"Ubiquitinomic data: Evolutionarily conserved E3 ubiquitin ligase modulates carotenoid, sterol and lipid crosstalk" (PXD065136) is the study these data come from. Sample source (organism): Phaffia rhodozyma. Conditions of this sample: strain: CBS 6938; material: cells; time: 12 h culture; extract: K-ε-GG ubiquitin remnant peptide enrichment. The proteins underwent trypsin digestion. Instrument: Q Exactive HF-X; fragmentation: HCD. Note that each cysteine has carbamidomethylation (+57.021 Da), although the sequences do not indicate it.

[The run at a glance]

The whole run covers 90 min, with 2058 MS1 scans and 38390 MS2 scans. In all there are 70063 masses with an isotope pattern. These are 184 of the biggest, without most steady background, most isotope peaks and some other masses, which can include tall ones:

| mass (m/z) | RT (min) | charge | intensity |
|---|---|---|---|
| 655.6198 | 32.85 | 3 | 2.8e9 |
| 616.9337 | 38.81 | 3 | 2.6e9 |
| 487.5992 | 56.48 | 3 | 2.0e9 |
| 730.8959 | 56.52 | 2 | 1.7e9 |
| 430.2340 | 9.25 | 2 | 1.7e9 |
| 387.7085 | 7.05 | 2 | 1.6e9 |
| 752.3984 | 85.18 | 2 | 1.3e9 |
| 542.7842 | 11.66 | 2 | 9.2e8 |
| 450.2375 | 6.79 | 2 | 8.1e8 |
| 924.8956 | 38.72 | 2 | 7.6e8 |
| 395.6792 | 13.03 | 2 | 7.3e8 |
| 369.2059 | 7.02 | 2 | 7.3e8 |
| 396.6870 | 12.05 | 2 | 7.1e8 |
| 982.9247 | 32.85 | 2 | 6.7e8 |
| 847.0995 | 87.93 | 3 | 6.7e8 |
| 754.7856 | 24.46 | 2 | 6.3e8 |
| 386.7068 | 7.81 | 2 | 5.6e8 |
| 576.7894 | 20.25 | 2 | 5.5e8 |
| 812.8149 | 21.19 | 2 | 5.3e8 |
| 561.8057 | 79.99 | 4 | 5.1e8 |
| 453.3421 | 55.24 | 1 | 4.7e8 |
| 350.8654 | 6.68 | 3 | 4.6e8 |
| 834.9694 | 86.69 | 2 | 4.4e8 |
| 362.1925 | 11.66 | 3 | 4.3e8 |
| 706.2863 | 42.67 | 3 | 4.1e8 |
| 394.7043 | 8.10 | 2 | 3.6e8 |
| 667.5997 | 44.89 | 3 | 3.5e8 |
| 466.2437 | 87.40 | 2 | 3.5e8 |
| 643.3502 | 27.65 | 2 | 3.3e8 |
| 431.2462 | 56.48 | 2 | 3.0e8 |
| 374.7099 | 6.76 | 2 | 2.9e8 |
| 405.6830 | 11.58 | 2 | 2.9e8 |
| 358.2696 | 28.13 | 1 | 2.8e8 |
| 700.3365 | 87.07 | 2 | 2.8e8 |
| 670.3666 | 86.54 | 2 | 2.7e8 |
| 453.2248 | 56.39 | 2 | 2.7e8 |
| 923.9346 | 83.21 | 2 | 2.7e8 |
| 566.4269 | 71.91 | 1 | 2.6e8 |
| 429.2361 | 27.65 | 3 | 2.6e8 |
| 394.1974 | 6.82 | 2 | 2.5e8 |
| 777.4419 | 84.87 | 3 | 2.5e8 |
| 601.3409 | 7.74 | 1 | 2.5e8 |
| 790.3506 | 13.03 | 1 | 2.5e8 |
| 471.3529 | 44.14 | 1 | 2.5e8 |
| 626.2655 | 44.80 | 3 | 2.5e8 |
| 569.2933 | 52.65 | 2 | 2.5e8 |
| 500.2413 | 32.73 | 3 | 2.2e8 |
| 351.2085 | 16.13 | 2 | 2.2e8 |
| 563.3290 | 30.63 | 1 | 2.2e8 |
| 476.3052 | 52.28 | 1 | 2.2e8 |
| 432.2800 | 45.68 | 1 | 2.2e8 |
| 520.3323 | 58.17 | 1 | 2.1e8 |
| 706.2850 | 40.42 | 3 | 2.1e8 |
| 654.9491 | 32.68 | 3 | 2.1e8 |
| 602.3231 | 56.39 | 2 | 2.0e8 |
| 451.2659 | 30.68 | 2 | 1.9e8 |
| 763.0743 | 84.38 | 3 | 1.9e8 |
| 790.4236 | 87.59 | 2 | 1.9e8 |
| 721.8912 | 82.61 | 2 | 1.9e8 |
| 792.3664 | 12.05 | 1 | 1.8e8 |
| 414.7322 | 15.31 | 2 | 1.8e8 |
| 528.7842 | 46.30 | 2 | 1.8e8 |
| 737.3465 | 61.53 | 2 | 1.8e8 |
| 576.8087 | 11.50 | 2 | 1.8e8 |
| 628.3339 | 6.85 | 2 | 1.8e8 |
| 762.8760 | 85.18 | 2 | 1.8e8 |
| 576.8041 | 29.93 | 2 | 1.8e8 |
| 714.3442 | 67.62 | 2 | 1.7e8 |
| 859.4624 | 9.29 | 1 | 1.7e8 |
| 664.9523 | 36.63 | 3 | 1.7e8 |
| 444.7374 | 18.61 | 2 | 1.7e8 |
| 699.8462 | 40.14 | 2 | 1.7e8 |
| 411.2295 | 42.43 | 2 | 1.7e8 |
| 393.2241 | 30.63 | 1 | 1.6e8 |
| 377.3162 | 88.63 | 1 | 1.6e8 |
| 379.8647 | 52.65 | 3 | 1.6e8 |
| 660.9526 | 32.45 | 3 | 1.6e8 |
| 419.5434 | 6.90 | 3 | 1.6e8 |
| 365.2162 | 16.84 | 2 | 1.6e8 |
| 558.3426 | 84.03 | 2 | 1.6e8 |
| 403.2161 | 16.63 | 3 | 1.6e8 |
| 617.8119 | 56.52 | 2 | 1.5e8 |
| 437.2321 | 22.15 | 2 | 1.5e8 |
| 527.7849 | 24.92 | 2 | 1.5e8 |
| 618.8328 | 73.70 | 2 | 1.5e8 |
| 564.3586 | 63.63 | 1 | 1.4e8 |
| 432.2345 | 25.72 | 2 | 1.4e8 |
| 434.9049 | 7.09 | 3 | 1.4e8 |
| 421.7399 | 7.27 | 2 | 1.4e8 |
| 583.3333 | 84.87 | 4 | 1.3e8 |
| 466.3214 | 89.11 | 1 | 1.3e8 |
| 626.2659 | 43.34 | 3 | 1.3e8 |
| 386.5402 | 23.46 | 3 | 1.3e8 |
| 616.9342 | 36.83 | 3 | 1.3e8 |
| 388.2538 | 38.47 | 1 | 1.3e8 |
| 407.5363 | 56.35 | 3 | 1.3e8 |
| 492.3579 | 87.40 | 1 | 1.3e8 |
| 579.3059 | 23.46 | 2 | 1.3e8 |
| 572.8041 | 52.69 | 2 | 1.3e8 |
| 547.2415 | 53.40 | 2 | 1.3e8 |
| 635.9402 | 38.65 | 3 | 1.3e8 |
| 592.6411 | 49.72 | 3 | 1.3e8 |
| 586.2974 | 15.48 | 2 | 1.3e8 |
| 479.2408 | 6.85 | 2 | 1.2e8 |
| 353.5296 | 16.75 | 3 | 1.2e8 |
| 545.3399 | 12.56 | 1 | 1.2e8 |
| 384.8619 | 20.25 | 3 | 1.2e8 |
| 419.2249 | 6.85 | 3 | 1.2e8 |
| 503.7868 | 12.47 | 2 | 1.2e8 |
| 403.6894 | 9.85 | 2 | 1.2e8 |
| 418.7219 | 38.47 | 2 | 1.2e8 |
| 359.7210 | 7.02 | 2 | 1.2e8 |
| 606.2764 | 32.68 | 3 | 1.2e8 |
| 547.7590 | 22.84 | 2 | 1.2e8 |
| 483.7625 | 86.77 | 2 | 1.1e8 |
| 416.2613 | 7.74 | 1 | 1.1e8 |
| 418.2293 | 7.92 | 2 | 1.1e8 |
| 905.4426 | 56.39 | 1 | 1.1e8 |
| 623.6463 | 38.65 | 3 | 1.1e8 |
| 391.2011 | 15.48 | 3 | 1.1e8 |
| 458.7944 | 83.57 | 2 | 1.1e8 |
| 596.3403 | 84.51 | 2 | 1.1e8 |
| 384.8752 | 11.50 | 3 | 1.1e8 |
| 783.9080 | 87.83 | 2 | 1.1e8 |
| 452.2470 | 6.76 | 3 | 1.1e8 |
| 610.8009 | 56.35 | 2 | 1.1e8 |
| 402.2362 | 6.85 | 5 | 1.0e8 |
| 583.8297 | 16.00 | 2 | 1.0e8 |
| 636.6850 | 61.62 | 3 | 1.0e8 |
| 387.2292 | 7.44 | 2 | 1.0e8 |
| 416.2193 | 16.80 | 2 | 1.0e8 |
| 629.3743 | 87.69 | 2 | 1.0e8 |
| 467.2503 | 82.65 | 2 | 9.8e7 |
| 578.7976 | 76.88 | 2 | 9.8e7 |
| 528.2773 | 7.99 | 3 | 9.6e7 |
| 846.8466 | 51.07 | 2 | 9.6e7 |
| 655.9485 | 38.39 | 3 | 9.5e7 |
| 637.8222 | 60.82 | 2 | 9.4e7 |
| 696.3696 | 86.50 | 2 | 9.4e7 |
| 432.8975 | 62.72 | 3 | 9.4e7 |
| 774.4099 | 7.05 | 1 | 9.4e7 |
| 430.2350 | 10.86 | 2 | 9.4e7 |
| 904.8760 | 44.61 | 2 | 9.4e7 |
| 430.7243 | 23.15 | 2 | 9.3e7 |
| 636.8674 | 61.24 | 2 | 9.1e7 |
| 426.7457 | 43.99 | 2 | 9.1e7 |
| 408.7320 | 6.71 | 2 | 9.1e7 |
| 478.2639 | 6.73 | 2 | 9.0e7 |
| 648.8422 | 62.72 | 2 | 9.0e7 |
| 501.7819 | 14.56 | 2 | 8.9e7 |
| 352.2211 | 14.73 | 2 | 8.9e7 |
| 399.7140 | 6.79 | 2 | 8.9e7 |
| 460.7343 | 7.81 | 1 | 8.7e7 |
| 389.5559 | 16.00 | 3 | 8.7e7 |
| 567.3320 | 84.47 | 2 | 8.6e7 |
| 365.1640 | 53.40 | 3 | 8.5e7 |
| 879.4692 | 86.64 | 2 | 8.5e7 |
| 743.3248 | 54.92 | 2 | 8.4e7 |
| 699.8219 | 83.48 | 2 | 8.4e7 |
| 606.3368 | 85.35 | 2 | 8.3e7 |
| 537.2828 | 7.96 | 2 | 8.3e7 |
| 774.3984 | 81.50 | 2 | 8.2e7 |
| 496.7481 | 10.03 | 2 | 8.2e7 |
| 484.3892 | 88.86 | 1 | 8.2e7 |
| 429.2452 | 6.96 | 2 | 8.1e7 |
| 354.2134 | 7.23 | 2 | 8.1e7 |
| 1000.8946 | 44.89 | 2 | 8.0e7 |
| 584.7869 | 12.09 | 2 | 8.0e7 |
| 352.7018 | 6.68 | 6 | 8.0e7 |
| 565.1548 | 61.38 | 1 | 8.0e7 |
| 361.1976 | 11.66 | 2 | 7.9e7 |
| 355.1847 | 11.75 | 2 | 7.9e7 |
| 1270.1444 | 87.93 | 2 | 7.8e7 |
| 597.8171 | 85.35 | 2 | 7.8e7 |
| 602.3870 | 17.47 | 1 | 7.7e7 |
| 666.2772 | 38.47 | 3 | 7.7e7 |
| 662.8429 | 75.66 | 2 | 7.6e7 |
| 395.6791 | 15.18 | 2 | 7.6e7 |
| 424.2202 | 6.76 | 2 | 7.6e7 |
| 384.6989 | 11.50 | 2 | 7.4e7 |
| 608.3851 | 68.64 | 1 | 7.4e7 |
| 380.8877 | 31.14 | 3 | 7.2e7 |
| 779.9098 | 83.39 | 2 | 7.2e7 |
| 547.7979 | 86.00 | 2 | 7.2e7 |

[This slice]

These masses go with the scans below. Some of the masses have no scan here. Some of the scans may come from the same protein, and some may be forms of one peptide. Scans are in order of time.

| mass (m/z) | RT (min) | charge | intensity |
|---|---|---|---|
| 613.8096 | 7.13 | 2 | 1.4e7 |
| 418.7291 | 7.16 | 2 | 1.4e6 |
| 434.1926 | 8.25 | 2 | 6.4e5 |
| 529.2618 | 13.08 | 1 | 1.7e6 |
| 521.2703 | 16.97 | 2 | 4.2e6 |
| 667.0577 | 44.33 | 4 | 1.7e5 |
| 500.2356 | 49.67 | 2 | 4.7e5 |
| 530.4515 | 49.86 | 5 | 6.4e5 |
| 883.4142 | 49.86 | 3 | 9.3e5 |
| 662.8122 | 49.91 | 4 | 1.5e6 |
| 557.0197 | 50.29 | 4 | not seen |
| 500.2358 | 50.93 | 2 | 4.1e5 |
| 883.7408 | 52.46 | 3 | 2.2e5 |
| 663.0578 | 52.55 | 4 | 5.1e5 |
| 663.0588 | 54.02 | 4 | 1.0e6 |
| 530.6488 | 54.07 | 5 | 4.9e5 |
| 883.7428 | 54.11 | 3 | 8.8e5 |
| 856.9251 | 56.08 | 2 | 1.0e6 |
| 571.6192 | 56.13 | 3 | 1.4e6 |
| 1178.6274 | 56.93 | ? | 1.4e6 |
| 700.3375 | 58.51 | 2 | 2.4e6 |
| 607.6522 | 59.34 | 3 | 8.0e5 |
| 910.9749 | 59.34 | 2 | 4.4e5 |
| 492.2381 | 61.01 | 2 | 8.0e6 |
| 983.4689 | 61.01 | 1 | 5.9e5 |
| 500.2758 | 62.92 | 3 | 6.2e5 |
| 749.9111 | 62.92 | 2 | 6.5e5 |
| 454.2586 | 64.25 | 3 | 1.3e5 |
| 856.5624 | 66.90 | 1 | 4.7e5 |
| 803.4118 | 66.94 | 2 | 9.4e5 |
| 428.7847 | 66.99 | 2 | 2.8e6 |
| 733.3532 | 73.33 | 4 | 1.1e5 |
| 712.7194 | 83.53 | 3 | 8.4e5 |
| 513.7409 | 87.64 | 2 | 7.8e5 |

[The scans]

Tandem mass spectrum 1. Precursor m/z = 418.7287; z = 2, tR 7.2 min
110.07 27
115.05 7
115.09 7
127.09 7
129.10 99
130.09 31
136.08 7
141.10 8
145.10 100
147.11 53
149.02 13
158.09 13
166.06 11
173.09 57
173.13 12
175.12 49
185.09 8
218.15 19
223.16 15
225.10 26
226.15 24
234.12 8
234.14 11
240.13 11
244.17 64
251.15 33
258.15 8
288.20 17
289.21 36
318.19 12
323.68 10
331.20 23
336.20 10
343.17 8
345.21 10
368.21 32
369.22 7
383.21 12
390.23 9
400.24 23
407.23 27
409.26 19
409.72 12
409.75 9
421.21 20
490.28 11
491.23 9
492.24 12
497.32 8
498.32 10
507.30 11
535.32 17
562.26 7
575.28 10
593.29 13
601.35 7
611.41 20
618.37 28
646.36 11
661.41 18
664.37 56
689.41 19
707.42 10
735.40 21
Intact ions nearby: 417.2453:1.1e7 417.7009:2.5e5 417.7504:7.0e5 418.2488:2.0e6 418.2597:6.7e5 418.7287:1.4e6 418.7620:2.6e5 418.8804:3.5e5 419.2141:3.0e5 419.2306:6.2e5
Possible peptides: {"TAEKYPK": 0.99}
Protein: Phosphoacetylglucosamine mutase (A0A0F7SHR8, Phaffia rhodozyma)
Peak assignments: 145.10 a2, 129.10 y1-H2O, 244.17 y2, 173.09 b2, 664.37 y5, 147.11 y1, 368.21 y6++, 130.09 y1-NH3, 407.23 y3, 226.15 y2-H2O, 735.40 y6, 421.21 internal EKY, 535.32 y4, 593.29 b5, 409.72 precursor-H2O++, 492.24 internal AEKY, 646.36 y5-H2O, 575.28 b5-H2O, 323.68 y5-H2O++, 136.08 Y immonium

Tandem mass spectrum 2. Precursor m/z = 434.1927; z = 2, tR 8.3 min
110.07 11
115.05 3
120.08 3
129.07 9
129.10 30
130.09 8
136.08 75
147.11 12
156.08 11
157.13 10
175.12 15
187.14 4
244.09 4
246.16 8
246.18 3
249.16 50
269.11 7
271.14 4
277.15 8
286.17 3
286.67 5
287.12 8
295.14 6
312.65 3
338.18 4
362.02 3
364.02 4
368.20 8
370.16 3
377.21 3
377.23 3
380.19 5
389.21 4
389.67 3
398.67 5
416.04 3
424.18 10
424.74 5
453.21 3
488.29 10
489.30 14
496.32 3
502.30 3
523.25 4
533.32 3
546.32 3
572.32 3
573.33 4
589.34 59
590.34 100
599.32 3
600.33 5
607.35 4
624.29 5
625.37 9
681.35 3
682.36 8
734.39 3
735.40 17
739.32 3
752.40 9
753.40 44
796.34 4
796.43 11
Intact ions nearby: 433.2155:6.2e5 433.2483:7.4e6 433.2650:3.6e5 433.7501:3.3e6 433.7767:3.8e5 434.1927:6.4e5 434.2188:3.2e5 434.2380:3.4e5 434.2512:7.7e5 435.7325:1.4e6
Possible peptides: {"AGDTVHMH": 0.90}
Protein: peptidylprolyl isomerase (A0A0F7SY40, Phaffia rhodozyma)
Peak assignments: 110.07 H immonium, 156.08 y1, 424.18 y3, 129.07 b2, 287.12 y2, 269.11 y2-H2O, 398.67 y7++, 624.29 y5, 523.25 y4, 796.34 y7, 244.09 b3, 370.16 y6++, 312.65 y5++, 389.67 y7-H2O++, 739.32 y6

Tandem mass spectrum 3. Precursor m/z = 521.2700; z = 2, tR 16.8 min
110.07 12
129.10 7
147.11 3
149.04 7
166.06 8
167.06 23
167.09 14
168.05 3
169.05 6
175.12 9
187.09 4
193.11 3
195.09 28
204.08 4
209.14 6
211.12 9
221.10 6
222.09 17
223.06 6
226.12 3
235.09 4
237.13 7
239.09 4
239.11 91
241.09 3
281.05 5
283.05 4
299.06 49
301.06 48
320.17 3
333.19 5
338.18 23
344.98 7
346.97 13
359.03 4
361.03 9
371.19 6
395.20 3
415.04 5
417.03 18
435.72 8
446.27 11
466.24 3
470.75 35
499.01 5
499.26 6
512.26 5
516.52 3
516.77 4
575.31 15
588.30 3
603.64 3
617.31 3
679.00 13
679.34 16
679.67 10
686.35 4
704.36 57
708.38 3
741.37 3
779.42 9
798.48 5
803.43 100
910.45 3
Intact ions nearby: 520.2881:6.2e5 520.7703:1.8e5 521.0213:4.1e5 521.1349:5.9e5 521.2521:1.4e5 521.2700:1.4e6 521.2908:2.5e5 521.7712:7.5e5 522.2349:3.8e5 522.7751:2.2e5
Possible peptides: {"THVEELASR": 0.99}
Protein: Phosphoacetylglucosamine mutase (A0A0F7SHR8, Phaffia rhodozyma)
Peak assignments: 803.43 y7, 239.11 b2, 704.36 y6, 470.75 y8++, 338.18 b3, 575.31 y5, 110.07 H immonium, 446.27 y4, 211.12 a2, 175.12 y1, 237.13 internal HV, 221.10 b2-H2O, 209.14 internal HV-CO, 512.26 precursor-H2O++, 333.19 y3, 686.35 y6-H2O, 320.17 b3-H2O

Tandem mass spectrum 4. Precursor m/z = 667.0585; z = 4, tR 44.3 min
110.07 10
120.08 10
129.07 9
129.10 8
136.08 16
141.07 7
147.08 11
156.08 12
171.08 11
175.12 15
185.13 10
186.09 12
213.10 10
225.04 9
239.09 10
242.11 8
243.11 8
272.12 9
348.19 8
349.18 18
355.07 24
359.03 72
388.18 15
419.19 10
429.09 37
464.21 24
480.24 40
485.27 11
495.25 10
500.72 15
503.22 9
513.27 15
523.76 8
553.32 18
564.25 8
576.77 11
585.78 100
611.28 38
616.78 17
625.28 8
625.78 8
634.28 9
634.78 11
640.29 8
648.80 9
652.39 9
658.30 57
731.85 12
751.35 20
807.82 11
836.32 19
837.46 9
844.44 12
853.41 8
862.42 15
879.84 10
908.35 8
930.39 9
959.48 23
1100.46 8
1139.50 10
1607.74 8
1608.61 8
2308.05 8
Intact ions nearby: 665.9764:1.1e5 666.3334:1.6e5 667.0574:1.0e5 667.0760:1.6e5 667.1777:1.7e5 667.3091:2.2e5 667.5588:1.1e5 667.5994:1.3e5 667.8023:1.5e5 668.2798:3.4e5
Possible peptides: {"AGDTVHM(ox)HYVGTLQN(deam)GNK(gg)FDSSR": 0.80, "AGDTVHM(ox)HYVGTLQNGN(deam)K(gg)FDSSR": 0.10}
Protein: peptidylprolyl isomerase (A0A0F7SY40, Phaffia rhodozyma)
Peak assignments (top candidate): 611.28 y5, 464.21 y4, 349.18 y3, 136.08 Y immonium, 175.12 y1, 120.08 F immonium, 1139.50 y9, 110.07 H immonium, 129.07 b2, 625.28 y10-H2O++, 564.25 b10++, 625.78 y10-NH3++, 853.41 y6

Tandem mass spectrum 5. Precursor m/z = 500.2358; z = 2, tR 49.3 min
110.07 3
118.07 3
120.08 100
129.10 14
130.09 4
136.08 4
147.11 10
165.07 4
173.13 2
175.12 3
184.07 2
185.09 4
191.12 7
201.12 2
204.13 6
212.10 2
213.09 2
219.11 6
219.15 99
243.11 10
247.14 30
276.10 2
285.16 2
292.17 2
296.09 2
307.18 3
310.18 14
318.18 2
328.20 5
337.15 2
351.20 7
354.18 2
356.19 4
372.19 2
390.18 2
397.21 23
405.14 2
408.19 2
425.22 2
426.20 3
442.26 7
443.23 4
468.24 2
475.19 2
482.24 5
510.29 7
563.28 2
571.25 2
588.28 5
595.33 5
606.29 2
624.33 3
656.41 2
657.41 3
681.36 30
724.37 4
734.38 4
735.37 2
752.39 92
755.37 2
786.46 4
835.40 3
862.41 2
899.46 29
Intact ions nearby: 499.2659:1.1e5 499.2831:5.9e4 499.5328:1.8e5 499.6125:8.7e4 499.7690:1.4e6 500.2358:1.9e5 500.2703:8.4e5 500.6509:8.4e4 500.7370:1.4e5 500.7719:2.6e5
Possible peptides: {"M(ox)QELMFGK": 0.99}
Protein: ADP/ATP translocase (A0A0F7SX68, Phaffia rhodozyma)
Peak assignments: 120.08 F immonium, 129.10 y1-H2O, 147.11 y1, 351.20 y3, 204.13 y2, 482.24 y4, 595.33 y5, 130.09 y1-NH3, 724.37 y6, 835.40 y7-NH3, 468.24 precursor-CH4SO++, 276.10 b2, 212.10 b2-CH4SO, 405.14 b3, 354.18 y6-NH3++
Probably mixed in: VFAGNLSYK (2+), giving 247.14 b2, 310.18 y2, 318.18 b3, 397.21 y3, 510.29 y4, 624.33 y5, 681.36 y6, 752.39 y7, 899.46 y8

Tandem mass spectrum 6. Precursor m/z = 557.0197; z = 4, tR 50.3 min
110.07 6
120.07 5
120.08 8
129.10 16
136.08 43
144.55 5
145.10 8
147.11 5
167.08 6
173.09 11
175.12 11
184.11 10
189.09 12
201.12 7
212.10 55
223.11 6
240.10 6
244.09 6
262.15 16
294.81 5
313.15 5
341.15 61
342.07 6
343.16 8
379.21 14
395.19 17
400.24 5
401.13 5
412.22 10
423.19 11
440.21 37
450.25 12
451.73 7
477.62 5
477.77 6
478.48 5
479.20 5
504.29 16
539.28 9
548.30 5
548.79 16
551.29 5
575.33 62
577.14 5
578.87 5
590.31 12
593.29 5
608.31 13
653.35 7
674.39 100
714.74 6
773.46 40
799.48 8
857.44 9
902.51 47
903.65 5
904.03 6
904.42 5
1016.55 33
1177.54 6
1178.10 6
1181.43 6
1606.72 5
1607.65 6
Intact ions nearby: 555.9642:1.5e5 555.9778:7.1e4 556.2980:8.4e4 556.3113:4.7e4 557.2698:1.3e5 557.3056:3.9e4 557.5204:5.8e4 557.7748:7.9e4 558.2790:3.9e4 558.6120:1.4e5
Possible peptides: {"TAEKYPKPSSDYSYGTAGFR": 0.90}
Protein: Phosphoacetylglucosamine mutase (A0A0F7SHR8, Phaffia rhodozyma)
Peak assignments: 136.08 Y immonium, 379.21 y3, 608.31 y6, 450.25 y4, 590.31 y6-H2O, 173.09 b2, 175.12 y1, 412.22 b4-H2O, 145.10 a2, 120.08 F immonium, 551.29 y5, 593.29 b5

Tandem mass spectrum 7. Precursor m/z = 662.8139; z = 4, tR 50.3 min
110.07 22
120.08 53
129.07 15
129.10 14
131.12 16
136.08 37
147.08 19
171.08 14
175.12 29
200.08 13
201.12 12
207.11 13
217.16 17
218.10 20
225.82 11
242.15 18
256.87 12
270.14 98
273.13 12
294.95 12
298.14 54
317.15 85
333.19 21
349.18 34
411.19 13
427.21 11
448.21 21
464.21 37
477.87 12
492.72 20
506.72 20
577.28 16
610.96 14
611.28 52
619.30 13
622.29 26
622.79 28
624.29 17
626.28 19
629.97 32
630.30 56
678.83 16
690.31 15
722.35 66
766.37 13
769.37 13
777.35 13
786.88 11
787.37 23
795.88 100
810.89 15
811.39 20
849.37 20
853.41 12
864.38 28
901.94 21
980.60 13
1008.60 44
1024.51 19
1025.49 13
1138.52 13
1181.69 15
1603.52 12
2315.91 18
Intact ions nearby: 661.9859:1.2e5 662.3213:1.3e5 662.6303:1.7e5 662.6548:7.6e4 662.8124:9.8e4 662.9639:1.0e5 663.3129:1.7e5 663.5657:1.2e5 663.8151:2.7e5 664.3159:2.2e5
Possible peptides: {"AGDTVHMHYVGTLQNGNK(gg)FDSSR": 0.90}
Protein: peptidylprolyl isomerase (A0A0F7SY40, Phaffia rhodozyma)
Peak assignments: 120.08 F immonium, 611.28 y5, 464.21 y4, 136.08 Y immonium, 349.18 y3, 175.12 y1, 110.07 H immonium, 506.72 b9++, 849.37 b8, 626.28 b12-H2O++, 129.07 b2, 1025.49 y17-H2O++, 769.37 y13++, 1138.52 y9, 853.41 y6, 427.21 y6++

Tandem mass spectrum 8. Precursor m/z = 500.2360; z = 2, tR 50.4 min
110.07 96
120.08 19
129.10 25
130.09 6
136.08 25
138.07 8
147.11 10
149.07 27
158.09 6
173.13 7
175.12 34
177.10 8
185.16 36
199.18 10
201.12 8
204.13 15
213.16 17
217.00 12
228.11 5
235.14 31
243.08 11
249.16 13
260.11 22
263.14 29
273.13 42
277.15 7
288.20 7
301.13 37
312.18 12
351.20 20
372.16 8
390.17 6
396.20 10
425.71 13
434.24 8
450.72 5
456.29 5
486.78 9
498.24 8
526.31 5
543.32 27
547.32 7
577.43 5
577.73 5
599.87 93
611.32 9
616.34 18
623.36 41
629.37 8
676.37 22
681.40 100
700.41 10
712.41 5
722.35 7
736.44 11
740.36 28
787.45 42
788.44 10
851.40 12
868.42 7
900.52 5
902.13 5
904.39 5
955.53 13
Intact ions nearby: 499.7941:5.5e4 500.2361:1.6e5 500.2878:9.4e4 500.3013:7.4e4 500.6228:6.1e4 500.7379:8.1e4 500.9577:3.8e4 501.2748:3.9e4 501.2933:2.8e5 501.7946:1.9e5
The same precursor as scan 5. A modification may sit on another residue here, which would move the fragments between the two sites. Shared peaks include that scan's y1, y2 and y3.
Possible peptides: {"MQELM(ox)FGK": 0.99}
Protein: ADP/ATP translocase (A0A0F7SX68, Phaffia rhodozyma)
Peak assignments: 740.36 y6, 129.10 y1-H2O, 260.11 b2, 676.37 y6-CH4SO, 351.20 y3, 120.08 F immonium, 204.13 y2, 425.71 y7-H2O++, 851.40 y7-NH3, 243.08 b2-NH3, 147.11 y1, 611.32 y5, 498.24 y4, 434.24 y4-CH4SO, 547.32 y5-CH4SO, 868.42 y7, 722.35 y6-H2O, 130.09 y1-NH3

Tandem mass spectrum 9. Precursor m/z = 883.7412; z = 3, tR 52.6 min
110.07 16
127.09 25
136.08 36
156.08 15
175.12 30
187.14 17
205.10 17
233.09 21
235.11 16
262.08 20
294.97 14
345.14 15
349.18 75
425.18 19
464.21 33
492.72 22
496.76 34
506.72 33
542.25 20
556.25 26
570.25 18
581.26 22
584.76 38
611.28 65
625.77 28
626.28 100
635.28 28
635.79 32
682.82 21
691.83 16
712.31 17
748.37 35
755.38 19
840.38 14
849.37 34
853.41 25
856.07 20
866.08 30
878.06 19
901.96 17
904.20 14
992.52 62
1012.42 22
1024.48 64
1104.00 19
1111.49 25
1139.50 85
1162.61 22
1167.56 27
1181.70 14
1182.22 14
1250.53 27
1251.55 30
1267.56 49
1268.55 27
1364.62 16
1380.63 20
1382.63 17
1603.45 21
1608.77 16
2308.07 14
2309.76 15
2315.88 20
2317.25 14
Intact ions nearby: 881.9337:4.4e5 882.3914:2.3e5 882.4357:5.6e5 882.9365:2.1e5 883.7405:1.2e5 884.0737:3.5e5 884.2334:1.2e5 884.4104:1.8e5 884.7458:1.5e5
Against scan 7, the neutral mass is about 0.98 Da heavier. The peaks in common include that scan's b8, b9++, y1, y3, y4, y5 and y6. Moved by the same mass: scan 7's y9 to 1139.50.
Possible peptides: {"AGDTVHMHYVGTLQN(deam)GNK(gg)FDSSR": 0.90}
Protein: peptidylprolyl isomerase (A0A0F7SY40, Phaffia rhodozyma)
Peak assignments: 626.28 b12-H2O++, 1139.50 y9, 349.18 y3, 611.28 y5, 1024.48 y8, 1267.56 y10, 584.76 b11++, 136.08 Y immonium, 849.37 b8, 506.72 b9++, 464.21 y4, 635.79 b12++ isotope, 1251.55 b12-H2O, 175.12 y1, 635.28 b12++, 625.77 y10-NH3++, 1250.53 y10-NH3, 556.25 b10++, 853.41 y6, 1111.49 b10, 1012.42 b9, 581.26 b6, 682.82 b13-H2O++, 1380.63 y11, 425.18 b8++, 878.06 precursor-NH3+++, 570.25 y9++, 1382.63 b13, 712.31 b7, 1364.62 b13-H2O, 691.83 b13++, 110.07 H immonium, 345.14 b4

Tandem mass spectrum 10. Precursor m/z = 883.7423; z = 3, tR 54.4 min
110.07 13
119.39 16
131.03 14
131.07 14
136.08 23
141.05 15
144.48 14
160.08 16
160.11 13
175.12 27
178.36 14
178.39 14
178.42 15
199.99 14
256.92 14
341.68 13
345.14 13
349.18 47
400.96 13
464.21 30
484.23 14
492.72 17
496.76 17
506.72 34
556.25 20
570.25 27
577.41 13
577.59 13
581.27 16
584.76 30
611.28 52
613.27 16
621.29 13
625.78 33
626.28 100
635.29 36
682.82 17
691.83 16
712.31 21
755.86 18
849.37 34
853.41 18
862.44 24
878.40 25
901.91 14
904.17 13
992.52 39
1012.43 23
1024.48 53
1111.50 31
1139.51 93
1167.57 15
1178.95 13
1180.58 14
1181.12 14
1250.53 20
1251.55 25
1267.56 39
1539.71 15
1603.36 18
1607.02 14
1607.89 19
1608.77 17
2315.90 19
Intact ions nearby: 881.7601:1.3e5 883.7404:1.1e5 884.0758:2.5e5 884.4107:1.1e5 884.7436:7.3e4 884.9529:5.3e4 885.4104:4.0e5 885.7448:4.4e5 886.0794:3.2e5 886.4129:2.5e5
Same precursor as scan 9, but 2 min later. Shared peaks include that scan's y3, y4, y5, y6, y8, y9, y9++ and y10.
Possible peptides: {"AGDTVHMHYVGTLQN(deam)GNK(gg)FDSSR": 0.90}
Protein: peptidylprolyl isomerase (A0A0F7SY40, Phaffia rhodozyma)
Peak assignments: 626.28 b12-H2O++, 1139.51 y9, 1024.48 y8, 611.28 y5, 349.18 y3, 1267.56 y10, 635.29 b12++, 506.72 b9++, 849.37 b8, 625.78 y10-NH3++, 1111.50 b10, 464.21 y4, 584.76 b11++, 175.12 y1, 570.25 y9++, 1251.55 b12-H2O, 136.08 Y immonium, 1012.43 b9, 712.31 b7, 556.25 b10++, 1250.53 y10-NH3, 755.86 b14++, 853.41 y6, 682.82 b13-H2O++, 581.27 b6, 691.83 b13++, 484.23 y7++, 110.07 H immonium, 345.14 b4

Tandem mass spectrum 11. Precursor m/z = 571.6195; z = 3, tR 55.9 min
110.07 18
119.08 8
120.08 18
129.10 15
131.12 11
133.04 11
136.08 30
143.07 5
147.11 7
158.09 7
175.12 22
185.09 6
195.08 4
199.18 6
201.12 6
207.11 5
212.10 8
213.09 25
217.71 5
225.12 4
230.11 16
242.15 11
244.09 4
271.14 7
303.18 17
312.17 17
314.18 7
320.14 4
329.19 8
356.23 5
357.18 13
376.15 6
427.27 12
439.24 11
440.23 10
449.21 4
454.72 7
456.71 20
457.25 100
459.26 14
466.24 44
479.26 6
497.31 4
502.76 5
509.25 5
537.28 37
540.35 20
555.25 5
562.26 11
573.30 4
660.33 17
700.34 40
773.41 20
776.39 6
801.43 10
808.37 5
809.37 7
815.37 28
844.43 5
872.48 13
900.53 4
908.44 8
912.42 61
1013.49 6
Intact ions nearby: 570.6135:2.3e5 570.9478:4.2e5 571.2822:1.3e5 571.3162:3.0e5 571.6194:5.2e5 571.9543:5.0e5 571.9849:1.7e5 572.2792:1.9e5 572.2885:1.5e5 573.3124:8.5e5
Possible peptides: {"AK(gg)LICTPDYAYGAR": 0.99}
Protein: peptidylprolyl isomerase (A0A0F7SY40, Phaffia rhodozyma)
Peak assignments: 912.42 y8, 466.24 y4, 700.34 y6, 537.28 y5, 136.08 Y immonium, 815.37 y7, 213.09 internal PD, 175.12 y1, 456.71 y8++, 540.35 b4, 303.18 y3, 427.27 b3, 133.04 C(cam) immonium, 801.43 b6, 158.09 y1-NH3, 314.18 b2, 185.09 internal PD-CO, 376.15 internal PDY, 356.23 internal K(gg)L, 449.21 y4-NH3

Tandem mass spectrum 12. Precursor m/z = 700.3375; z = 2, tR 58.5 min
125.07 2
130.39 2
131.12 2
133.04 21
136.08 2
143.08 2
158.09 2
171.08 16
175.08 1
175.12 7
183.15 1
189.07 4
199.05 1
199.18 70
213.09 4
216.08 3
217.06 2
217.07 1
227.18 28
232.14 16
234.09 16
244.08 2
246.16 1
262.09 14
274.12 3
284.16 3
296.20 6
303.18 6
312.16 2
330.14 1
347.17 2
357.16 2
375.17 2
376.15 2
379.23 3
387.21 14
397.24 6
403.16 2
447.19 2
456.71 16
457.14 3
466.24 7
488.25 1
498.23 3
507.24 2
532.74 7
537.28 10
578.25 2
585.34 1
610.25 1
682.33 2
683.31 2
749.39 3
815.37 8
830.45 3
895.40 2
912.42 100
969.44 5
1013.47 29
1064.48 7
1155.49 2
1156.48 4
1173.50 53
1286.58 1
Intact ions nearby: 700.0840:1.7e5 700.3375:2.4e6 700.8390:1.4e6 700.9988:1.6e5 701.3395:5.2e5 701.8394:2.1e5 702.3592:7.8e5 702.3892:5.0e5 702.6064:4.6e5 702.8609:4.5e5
Against scan 11, this peptide measures about 313.18 Da lighter. Recurring here: scan 11's y1, y3, y4, y5, y7, y8 and y8++. Moved by the same mass: scan 11's b4 to 227.18 (b2 here), b6 to 488.25 (b4 here).
Possible peptides: {"LICTPDYAYGAR": 0.99}
Protein: peptidylprolyl isomerase (A0A0F7SY40, Phaffia rhodozyma)
Peak assignments: 912.42 y8, 199.18 a2, 1173.50 y10, 1013.47 y9, 227.18 b2, 133.04 C(cam) immonium, 234.09 internal CT-CO, 456.71 y8++, 262.09 internal CT, 387.21 b3, 537.28 y5, 815.37 y7, 466.24 y4, 175.12 y1, 303.18 y3, 213.09 internal PD, 1156.48 y10-NH3, 498.23 y9-H2O++, 274.12 internal IC, 507.24 y9++, 447.19 internal PDYA, 244.08 internal CT-H2O, 357.16 internal ICT-H2O, 375.17 internal ICT, 158.09 y1-NH3, 683.31 y6-NH3, 895.40 y8-NH3, 682.33 b6-H2O, 136.08 Y immonium, 578.25 y10-H2O++, 1155.49 y10-H2O, 376.15 internal PDY, 246.16 y2, 610.25 internal PDYAY, 1286.58 y11, 488.25 b4

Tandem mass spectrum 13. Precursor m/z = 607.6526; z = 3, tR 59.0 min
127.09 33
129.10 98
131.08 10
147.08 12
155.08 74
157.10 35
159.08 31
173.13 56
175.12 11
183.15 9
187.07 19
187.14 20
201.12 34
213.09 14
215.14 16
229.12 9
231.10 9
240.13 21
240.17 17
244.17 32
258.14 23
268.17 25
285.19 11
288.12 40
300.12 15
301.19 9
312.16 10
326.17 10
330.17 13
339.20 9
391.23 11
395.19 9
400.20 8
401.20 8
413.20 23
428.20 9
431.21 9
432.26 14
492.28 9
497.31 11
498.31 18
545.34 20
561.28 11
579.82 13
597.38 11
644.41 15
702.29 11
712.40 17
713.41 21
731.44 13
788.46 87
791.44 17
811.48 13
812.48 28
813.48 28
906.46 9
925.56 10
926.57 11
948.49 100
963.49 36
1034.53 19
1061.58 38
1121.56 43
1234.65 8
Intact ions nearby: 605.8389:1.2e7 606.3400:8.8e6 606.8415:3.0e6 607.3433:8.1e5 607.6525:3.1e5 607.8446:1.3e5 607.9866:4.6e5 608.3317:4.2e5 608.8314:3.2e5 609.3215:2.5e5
Possible peptides: {"GVTVETISAGDGK(gg)TFPK": 0.99}
Protein: peptidylprolyl isomerase (A0A0F7SY40, Phaffia rhodozyma)
Peak assignments: 129.10 a2, 1121.56 y10, 963.49 y8, 157.10 b2, 244.17 y2, 258.14 b3, 240.13 b3-H2O, 1034.53 y9, 791.44 y6, 330.17 internal TVE, 561.28 y10++, 391.23 y3, 312.16 internal TVE-H2O, 906.46 y7, 431.21 internal TVET, 492.28 y4, 339.20 b4-H2O, 1234.65 y11

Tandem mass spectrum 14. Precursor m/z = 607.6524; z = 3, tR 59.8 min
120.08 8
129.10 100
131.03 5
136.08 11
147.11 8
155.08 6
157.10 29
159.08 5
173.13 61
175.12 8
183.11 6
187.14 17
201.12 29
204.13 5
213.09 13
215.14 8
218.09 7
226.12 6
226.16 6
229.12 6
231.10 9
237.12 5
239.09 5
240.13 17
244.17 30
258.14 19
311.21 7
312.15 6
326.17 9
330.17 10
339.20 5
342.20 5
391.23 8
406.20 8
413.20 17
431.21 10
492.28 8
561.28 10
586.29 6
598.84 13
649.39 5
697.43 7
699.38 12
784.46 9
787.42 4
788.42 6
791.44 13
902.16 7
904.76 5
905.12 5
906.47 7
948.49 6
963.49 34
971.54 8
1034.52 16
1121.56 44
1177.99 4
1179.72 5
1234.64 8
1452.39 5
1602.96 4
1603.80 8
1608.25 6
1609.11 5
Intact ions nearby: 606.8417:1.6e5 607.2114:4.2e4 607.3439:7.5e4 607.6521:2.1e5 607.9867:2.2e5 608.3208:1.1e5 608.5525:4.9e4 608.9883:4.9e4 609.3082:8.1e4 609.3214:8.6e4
Same precursor as scan 13. The peaks in common include scan 13's y4, y6, y7, y8, y9, y10, y10++ and y11.
Possible peptides: {"GVTVETISAGDGK(gg)TFPK": 0.99}
Protein: peptidylprolyl isomerase (A0A0F7SY40, Phaffia rhodozyma)
Peak assignments: 129.10 a2, 173.13 internal VT-CO, 1121.56 y10, 963.49 y8, 244.17 y2, 201.12 internal VT, 157.10 b2, 258.14 b3, 187.14 internal TI-CO, 240.13 b3-H2O, 1034.52 y9, 791.44 y6, 213.09 internal ET-H2O, 431.21 internal TVET, 561.28 y10++, 330.17 internal TVE, 231.10 internal ET, 120.08 F immonium, 147.11 y1, 1234.64 y11, 492.28 y4, 391.23 y3, 215.14 internal TI, 906.47 y7, 312.15 internal TVE-H2O, 229.12 internal VE, 183.11 internal VT-H2O, 226.16 y2-H2O, 339.20 b4-H2O, 159.08 internal SA, 787.42 b8

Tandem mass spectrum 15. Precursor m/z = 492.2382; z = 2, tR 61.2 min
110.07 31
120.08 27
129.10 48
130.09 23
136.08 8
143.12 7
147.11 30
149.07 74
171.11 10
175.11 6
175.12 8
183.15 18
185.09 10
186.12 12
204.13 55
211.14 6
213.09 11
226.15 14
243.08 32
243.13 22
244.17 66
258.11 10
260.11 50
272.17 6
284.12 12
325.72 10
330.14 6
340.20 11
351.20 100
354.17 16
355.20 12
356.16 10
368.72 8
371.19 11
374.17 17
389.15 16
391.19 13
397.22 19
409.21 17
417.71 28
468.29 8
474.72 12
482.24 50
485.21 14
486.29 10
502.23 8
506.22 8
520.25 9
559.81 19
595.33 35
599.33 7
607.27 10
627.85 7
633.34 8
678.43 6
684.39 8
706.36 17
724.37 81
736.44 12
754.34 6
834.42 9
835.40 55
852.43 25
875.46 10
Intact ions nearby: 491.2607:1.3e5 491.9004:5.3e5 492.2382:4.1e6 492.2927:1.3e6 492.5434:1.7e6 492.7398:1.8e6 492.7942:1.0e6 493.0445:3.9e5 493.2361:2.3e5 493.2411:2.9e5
Relative to scan 5, this peptide measures about 16.00 Da lighter. Shared peaks include that scan's y1, y2, y3, y4, y5 and y6. Shifted by that mass: scan 5's b2 to 260.11, b3 to 389.15.
Possible peptides: {"MQELMFGK": 0.99}
Protein: ADP/ATP translocase (A0A0F7SX68, Phaffia rhodozyma)
Peak assignments: 351.20 y3, 724.37 y6, 835.40 y7-NH3, 204.13 y2, 482.24 y4, 260.11 b2, 129.10 y1-H2O, 595.33 y5, 243.08 b2-NH3, 147.11 y1, 417.71 y7-H2O++, 120.08 F immonium, 852.43 y7, 130.09 y1-NH3, 243.13 internal EL, 706.36 y6-H2O, 374.17 internal ELM, 389.15 b3, 485.21 b4-NH3, 186.12 y2-H2O, 371.19 internal QEL, 356.16 internal ELM-H2O, 258.11 internal QE, 834.42 y7-H2O, 502.23 b4

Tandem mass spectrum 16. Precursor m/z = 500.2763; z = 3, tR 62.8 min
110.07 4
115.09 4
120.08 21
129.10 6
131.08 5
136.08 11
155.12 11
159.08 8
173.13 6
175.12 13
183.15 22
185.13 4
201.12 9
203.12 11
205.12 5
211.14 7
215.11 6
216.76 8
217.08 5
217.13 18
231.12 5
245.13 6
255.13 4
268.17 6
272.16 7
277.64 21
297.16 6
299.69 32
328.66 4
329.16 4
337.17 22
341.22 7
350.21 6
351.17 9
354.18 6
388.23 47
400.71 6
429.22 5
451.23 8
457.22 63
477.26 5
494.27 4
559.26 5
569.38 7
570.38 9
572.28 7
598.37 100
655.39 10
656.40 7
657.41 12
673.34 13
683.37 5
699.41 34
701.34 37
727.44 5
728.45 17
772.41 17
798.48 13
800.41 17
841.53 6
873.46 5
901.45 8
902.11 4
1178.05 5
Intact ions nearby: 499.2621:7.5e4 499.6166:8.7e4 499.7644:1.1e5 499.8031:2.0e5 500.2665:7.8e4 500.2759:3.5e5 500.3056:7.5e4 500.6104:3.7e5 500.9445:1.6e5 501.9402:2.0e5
Possible peptides: {"DRGQPFVTPIGVGR": 0.99}
Protein: peptidylprolyl isomerase (A0A0F7SY40, Phaffia rhodozyma)
Peak assignments: 598.37 y6, 457.22 b4, 388.23 y4, 701.34 b6, 699.41 y7, 299.69 y6++, 183.15 internal PI-CO, 120.08 F immonium, 277.64 b5++, 217.13 internal PF-CO, 772.41 a7, 800.41 b7, 798.48 y8, 175.12 y1, 673.34 a6, 351.17 b6++, 201.12 internal VT, 901.45 b8, 451.23 b8++, 211.14 internal PI, 268.17 internal PIG, 173.13 internal VT-CO, 245.13 internal PF, 215.11 y2-NH3, 400.71 b7++, 350.21 y7++, 429.22 a4, 873.46 a8, 329.16 b3, 494.27 precursor-H2O+++

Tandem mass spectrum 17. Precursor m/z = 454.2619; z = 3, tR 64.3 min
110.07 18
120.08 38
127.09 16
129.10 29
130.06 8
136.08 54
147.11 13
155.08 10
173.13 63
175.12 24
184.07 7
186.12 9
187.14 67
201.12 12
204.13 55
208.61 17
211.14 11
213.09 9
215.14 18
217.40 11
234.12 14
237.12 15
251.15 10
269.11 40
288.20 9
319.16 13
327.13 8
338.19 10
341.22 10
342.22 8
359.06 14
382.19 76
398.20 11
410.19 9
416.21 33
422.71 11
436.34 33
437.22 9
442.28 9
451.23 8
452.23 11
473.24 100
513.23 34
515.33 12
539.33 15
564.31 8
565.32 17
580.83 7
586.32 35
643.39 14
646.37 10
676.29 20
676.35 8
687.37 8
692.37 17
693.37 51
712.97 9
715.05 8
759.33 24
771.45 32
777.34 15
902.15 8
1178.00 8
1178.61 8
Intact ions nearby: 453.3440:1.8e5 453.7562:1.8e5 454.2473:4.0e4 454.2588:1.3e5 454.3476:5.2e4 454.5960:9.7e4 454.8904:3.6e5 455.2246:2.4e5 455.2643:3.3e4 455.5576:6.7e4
Possible peptides: {"SLFK(gg)GAGANILR": 0.99}
Protein: ADP/ATP translocase (A0A0F7SX68, Phaffia rhodozyma)
Peak assignments: 173.13 a2, 120.08 F immonium, 771.45 y8, 175.12 y1, 643.39 y6, 201.12 b2, 515.33 y4, 288.20 y2, 580.83 y10++

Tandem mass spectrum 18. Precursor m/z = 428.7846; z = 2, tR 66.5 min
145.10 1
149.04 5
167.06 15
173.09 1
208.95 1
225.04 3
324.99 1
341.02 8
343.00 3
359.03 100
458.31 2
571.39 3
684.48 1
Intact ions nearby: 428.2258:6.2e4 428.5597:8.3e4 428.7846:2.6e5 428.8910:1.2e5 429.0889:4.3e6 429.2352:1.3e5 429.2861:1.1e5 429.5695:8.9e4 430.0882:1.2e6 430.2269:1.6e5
Possible peptides: {"TAIIAVLR": 0.90}
Protein: Phosphoacetylglucosamine mutase (A0A0F7SHR8, Phaffia rhodozyma)
Peak assignments: 571.39 y5, 458.31 y4, 684.48 y6, 173.09 b2, 145.10 a2

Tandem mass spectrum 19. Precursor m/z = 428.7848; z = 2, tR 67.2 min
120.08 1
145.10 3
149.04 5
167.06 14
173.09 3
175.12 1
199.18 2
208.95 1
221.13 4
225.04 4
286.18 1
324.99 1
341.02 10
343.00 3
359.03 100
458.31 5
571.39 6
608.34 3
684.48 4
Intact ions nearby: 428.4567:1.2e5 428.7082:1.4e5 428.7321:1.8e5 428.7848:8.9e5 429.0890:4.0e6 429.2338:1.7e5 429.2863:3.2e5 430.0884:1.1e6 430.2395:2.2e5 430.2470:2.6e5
Same precursor as scan 18. Recurring here: that scan's b2, y4, y5 and y6.
Possible peptides: {"TAIIAVLR": 0.90}
Protein: Phosphoacetylglucosamine mutase (A0A0F7SHR8, Phaffia rhodozyma)
Peak assignments: 571.39 y5, 458.31 y4, 684.48 y6, 173.09 b2, 145.10 a2, 286.18 b3, 175.12 y1

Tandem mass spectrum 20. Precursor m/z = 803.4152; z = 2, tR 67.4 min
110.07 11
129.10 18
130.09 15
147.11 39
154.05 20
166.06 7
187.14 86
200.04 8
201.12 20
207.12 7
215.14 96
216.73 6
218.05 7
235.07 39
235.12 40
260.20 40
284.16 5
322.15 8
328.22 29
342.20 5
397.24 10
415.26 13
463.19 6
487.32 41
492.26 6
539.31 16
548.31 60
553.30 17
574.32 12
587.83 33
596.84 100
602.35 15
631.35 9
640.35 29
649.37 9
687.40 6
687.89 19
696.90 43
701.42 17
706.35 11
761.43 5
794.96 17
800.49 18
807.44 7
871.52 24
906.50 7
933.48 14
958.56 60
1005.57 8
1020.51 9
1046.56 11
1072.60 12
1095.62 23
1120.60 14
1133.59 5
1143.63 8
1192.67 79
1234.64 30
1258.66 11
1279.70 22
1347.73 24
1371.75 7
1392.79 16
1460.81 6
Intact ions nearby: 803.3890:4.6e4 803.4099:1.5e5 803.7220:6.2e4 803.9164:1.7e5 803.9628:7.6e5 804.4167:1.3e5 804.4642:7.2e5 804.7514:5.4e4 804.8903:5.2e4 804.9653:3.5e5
Possible peptides: {"SM(ox)IDAGSQIIAAEGVK": 0.90}
Protein: ADP/ATP translocase (A0A0F7SX68, Phaffia rhodozyma)
Peak assignments: 235.07 b2, 147.11 y1, 800.49 y8, 129.10 y1-H2O, 130.09 y1-NH3, 1072.60 y11, 574.32 y6, 1258.66 y13, 1143.63 y12, 1371.75 y14, 463.19 b4, 687.40 y7, 284.16 b3-CH4SO
Probably mixed in: TILSPHSAVVDGGIIK (2+), giving 215.14 b2, 260.20 y2, 328.22 b3, 415.26 b4, 487.32 y5, 602.35 y6, 649.37 b6, 701.42 y7, 807.44 b8, 871.52 y9, 906.50 b9, 958.56 y10, 1005.57 b10, 1095.62 y11, 1120.60 b11, 1192.67 y12, 1234.64 b13, 1279.70 y13, 1347.73 b14, 1392.79 y14, 1460.81 b15

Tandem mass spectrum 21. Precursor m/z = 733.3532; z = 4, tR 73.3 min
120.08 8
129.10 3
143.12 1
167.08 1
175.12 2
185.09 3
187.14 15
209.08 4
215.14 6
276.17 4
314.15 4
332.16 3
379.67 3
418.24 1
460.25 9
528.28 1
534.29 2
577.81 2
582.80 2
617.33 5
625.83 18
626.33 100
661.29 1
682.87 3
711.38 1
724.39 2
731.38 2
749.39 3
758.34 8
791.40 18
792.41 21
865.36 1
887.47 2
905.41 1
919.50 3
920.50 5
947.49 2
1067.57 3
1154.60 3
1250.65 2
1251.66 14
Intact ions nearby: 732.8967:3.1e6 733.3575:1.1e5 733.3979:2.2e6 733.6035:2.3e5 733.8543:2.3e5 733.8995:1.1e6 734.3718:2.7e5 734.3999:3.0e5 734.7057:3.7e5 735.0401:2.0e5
Possible peptides: unknown

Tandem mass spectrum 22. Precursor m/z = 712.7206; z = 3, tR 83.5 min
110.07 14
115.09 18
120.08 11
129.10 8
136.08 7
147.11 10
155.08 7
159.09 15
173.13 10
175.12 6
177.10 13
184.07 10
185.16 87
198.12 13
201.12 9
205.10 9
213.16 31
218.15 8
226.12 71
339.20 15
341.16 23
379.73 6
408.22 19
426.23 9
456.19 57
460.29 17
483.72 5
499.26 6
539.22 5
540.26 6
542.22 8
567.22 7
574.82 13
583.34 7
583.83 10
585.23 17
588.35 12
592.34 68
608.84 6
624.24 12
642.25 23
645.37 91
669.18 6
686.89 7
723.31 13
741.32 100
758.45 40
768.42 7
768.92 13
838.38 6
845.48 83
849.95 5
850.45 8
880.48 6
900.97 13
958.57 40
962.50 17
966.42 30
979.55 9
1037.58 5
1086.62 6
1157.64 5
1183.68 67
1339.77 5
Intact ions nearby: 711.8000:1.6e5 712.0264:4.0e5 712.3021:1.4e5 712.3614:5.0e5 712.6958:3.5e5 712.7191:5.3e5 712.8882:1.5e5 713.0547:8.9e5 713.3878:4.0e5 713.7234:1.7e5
Possible peptides: {"VIPGWDEGVPQLSLGQK(gg)AK": 0.99}
Protein: peptidylprolyl isomerase (A0A0F7SY40, Phaffia rhodozyma)
Peak assignments: 645.37 y5, 185.16 a2, 845.48 y7, 226.12 internal PQ, 592.34 y10++, 1183.68 y10, 456.19 internal PGWD, 758.45 y6, 958.57 y8, 213.16 b2, 642.25 internal PGWDEG, 341.16 internal PGW, 962.50 y17++, 460.29 y3, 585.23 internal PGWDE, 159.09 W immonium, 339.20 internal PQL, 198.12 internal PQ-CO, 588.35 y4, 147.11 y1, 583.83 y10-NH3++, 426.23 internal PQLS, 201.12 y2-NH3, 129.10 y1-H2O, 218.15 y2, 155.08 internal PG, 583.34 y10-H2O++, 379.73 y6++, 1086.62 y9, 499.26 internal GQK(gg)A, 1339.77 y12

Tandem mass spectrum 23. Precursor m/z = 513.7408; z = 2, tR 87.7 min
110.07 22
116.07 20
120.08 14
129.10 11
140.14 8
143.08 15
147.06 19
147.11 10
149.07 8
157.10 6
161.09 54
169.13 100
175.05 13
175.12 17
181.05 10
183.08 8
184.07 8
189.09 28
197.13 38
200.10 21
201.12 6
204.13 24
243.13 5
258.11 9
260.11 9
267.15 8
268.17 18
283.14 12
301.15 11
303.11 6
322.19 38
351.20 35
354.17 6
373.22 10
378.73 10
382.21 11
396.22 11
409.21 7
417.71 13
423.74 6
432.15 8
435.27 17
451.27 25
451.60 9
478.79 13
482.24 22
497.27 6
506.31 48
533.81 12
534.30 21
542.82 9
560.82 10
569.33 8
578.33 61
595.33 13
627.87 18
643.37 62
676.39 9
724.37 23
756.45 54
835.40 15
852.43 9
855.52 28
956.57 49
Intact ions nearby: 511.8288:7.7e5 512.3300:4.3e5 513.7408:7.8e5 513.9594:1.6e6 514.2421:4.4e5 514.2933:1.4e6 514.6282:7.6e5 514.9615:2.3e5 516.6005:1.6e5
Against scan 15, the neutral mass is about 43.01 Da heavier. Shared peaks include that scan's y1, y2, y3, y4, y5, y6 and y7. Moved by the same mass: that scan's b2 to 303.11, b3 to 432.15.
Possible peptides: {"(carb)-MQELMFGK": 0.90}
Protein: ADP/ATP translocase (A0A0F7SX68, Phaffia rhodozyma)
Peak assignments: 351.20 y3, 204.13 y2, 724.37 y6, 482.24 y4, 147.06 a1, 835.40 y7-NH3, 120.08 F immonium, 175.05 b1, 595.33 y5, 417.71 y7-H2O++, 129.10 y1-H2O, 147.11 y1, 852.43 y7, 432.15 b3, 303.11 b2

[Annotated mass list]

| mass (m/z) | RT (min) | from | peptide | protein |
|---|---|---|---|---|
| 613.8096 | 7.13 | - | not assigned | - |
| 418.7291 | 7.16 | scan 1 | TAEKYPK | Phosphoacetylglucosamine mutase (A0A0F7SHR8) |
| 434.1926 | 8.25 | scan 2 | AGDTVHMH | peptidylprolyl isomerase (A0A0F7SY40) |
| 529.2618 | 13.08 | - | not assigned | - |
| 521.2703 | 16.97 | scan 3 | THVEELASR | Phosphoacetylglucosamine mutase (A0A0F7SHR8) |
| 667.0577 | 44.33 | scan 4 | AGDTVHM(ox)HYVGTLQN(deam)GNK(gg)FDSSR (uncertain) | peptidylprolyl isomerase (A0A0F7SY40) |
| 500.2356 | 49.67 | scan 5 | M(ox)QELMFGK | ADP/ATP translocase (A0A0F7SX68) |
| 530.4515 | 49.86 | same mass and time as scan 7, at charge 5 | AGDTVHMHYVGTLQNGNK(gg)FDSSR | peptidylprolyl isomerase (A0A0F7SY40) |
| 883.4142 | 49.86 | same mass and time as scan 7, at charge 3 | AGDTVHMHYVGTLQNGNK(gg)FDSSR | peptidylprolyl isomerase (A0A0F7SY40) |
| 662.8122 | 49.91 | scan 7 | AGDTVHMHYVGTLQNGNK(gg)FDSSR | peptidylprolyl isomerase (A0A0F7SY40) |
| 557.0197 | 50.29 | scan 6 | TAEKYPKPSSDYSYGTAGFR | Phosphoacetylglucosamine mutase (A0A0F7SHR8) |
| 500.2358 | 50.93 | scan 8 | MQELM(ox)FGK | ADP/ATP translocase (A0A0F7SX68) |
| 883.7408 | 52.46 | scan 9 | AGDTVHMHYVGTLQN(deam)GNK(gg)FDSSR | peptidylprolyl isomerase (A0A0F7SY40) |
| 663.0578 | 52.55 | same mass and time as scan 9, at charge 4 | AGDTVHMHYVGTLQN(deam)GNK(gg)FDSSR | peptidylprolyl isomerase (A0A0F7SY40) |
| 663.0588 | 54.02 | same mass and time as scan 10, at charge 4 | AGDTVHMHYVGTLQN(deam)GNK(gg)FDSSR | peptidylprolyl isomerase (A0A0F7SY40) |
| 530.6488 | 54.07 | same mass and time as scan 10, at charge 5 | AGDTVHMHYVGTLQN(deam)GNK(gg)FDSSR | peptidylprolyl isomerase (A0A0F7SY40) |
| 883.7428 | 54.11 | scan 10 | AGDTVHMHYVGTLQN(deam)GNK(gg)FDSSR | peptidylprolyl isomerase (A0A0F7SY40) |
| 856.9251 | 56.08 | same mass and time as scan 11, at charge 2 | AK(gg)LICTPDYAYGAR | peptidylprolyl isomerase (A0A0F7SY40) |
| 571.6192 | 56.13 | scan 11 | AK(gg)LICTPDYAYGAR | peptidylprolyl isomerase (A0A0F7SY40) |
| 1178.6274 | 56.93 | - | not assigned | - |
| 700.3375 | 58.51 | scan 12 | LICTPDYAYGAR | peptidylprolyl isomerase (A0A0F7SY40) |
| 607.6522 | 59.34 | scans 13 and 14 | GVTVETISAGDGK(gg)TFPK | peptidylprolyl isomerase (A0A0F7SY40) |
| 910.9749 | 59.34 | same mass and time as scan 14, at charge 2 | GVTVETISAGDGK(gg)TFPK | peptidylprolyl isomerase (A0A0F7SY40) |
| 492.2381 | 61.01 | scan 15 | MQELMFGK | ADP/ATP translocase (A0A0F7SX68) |
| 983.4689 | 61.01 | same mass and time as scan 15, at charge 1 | MQELMFGK | ADP/ATP translocase (A0A0F7SX68) |
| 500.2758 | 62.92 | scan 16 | DRGQPFVTPIGVGR | peptidylprolyl isomerase (A0A0F7SY40) |
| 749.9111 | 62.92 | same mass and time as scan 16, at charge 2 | DRGQPFVTPIGVGR | peptidylprolyl isomerase (A0A0F7SY40) |
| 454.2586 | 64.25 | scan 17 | SLFK(gg)GAGANILR | ADP/ATP translocase (A0A0F7SX68) |
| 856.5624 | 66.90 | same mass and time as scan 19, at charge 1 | TAIIAVLR | Phosphoacetylglucosamine mutase (A0A0F7SHR8) |
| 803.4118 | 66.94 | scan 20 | SM(ox)IDAGSQIIAAEGVK | ADP/ATP translocase (A0A0F7SX68) |
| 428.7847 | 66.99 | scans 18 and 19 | TAIIAVLR | Phosphoacetylglucosamine mutase (A0A0F7SHR8) |
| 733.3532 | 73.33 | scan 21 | not assigned | - |
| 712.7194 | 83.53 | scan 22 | VIPGWDEGVPQLSLGQK(gg)AK | peptidylprolyl isomerase (A0A0F7SY40) |
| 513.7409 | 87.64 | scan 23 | (carb)-MQELMFGK | ADP/ATP translocase (A0A0F7SX68) |

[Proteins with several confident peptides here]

- Scans 1, 3, 6, 18 and 19: 4 peptides of Phosphoacetylglucosamine mutase (A0A0F7SHR8, Phaffia rhodozyma). These scans cover residues 14-33, 46-53 and 566-574 of its 585 residues.
- Scans 2, 4, 7, 9, 10, 11, 12, 13, 14, 16 and 22: 7 peptides of peptidylprolyl isomerase (A0A0F7SY40, Phaffia rhodozyma). These scans cover residues 29-113 of its 1191 residues.
- Scans 5, 8, 15, 17, 20 and 23: 3 peptides of ADP/ATP translocase (A0A0F7SX68, Phaffia rhodozyma). These scans cover residues 256-283 and 297-304 of its 310 residues.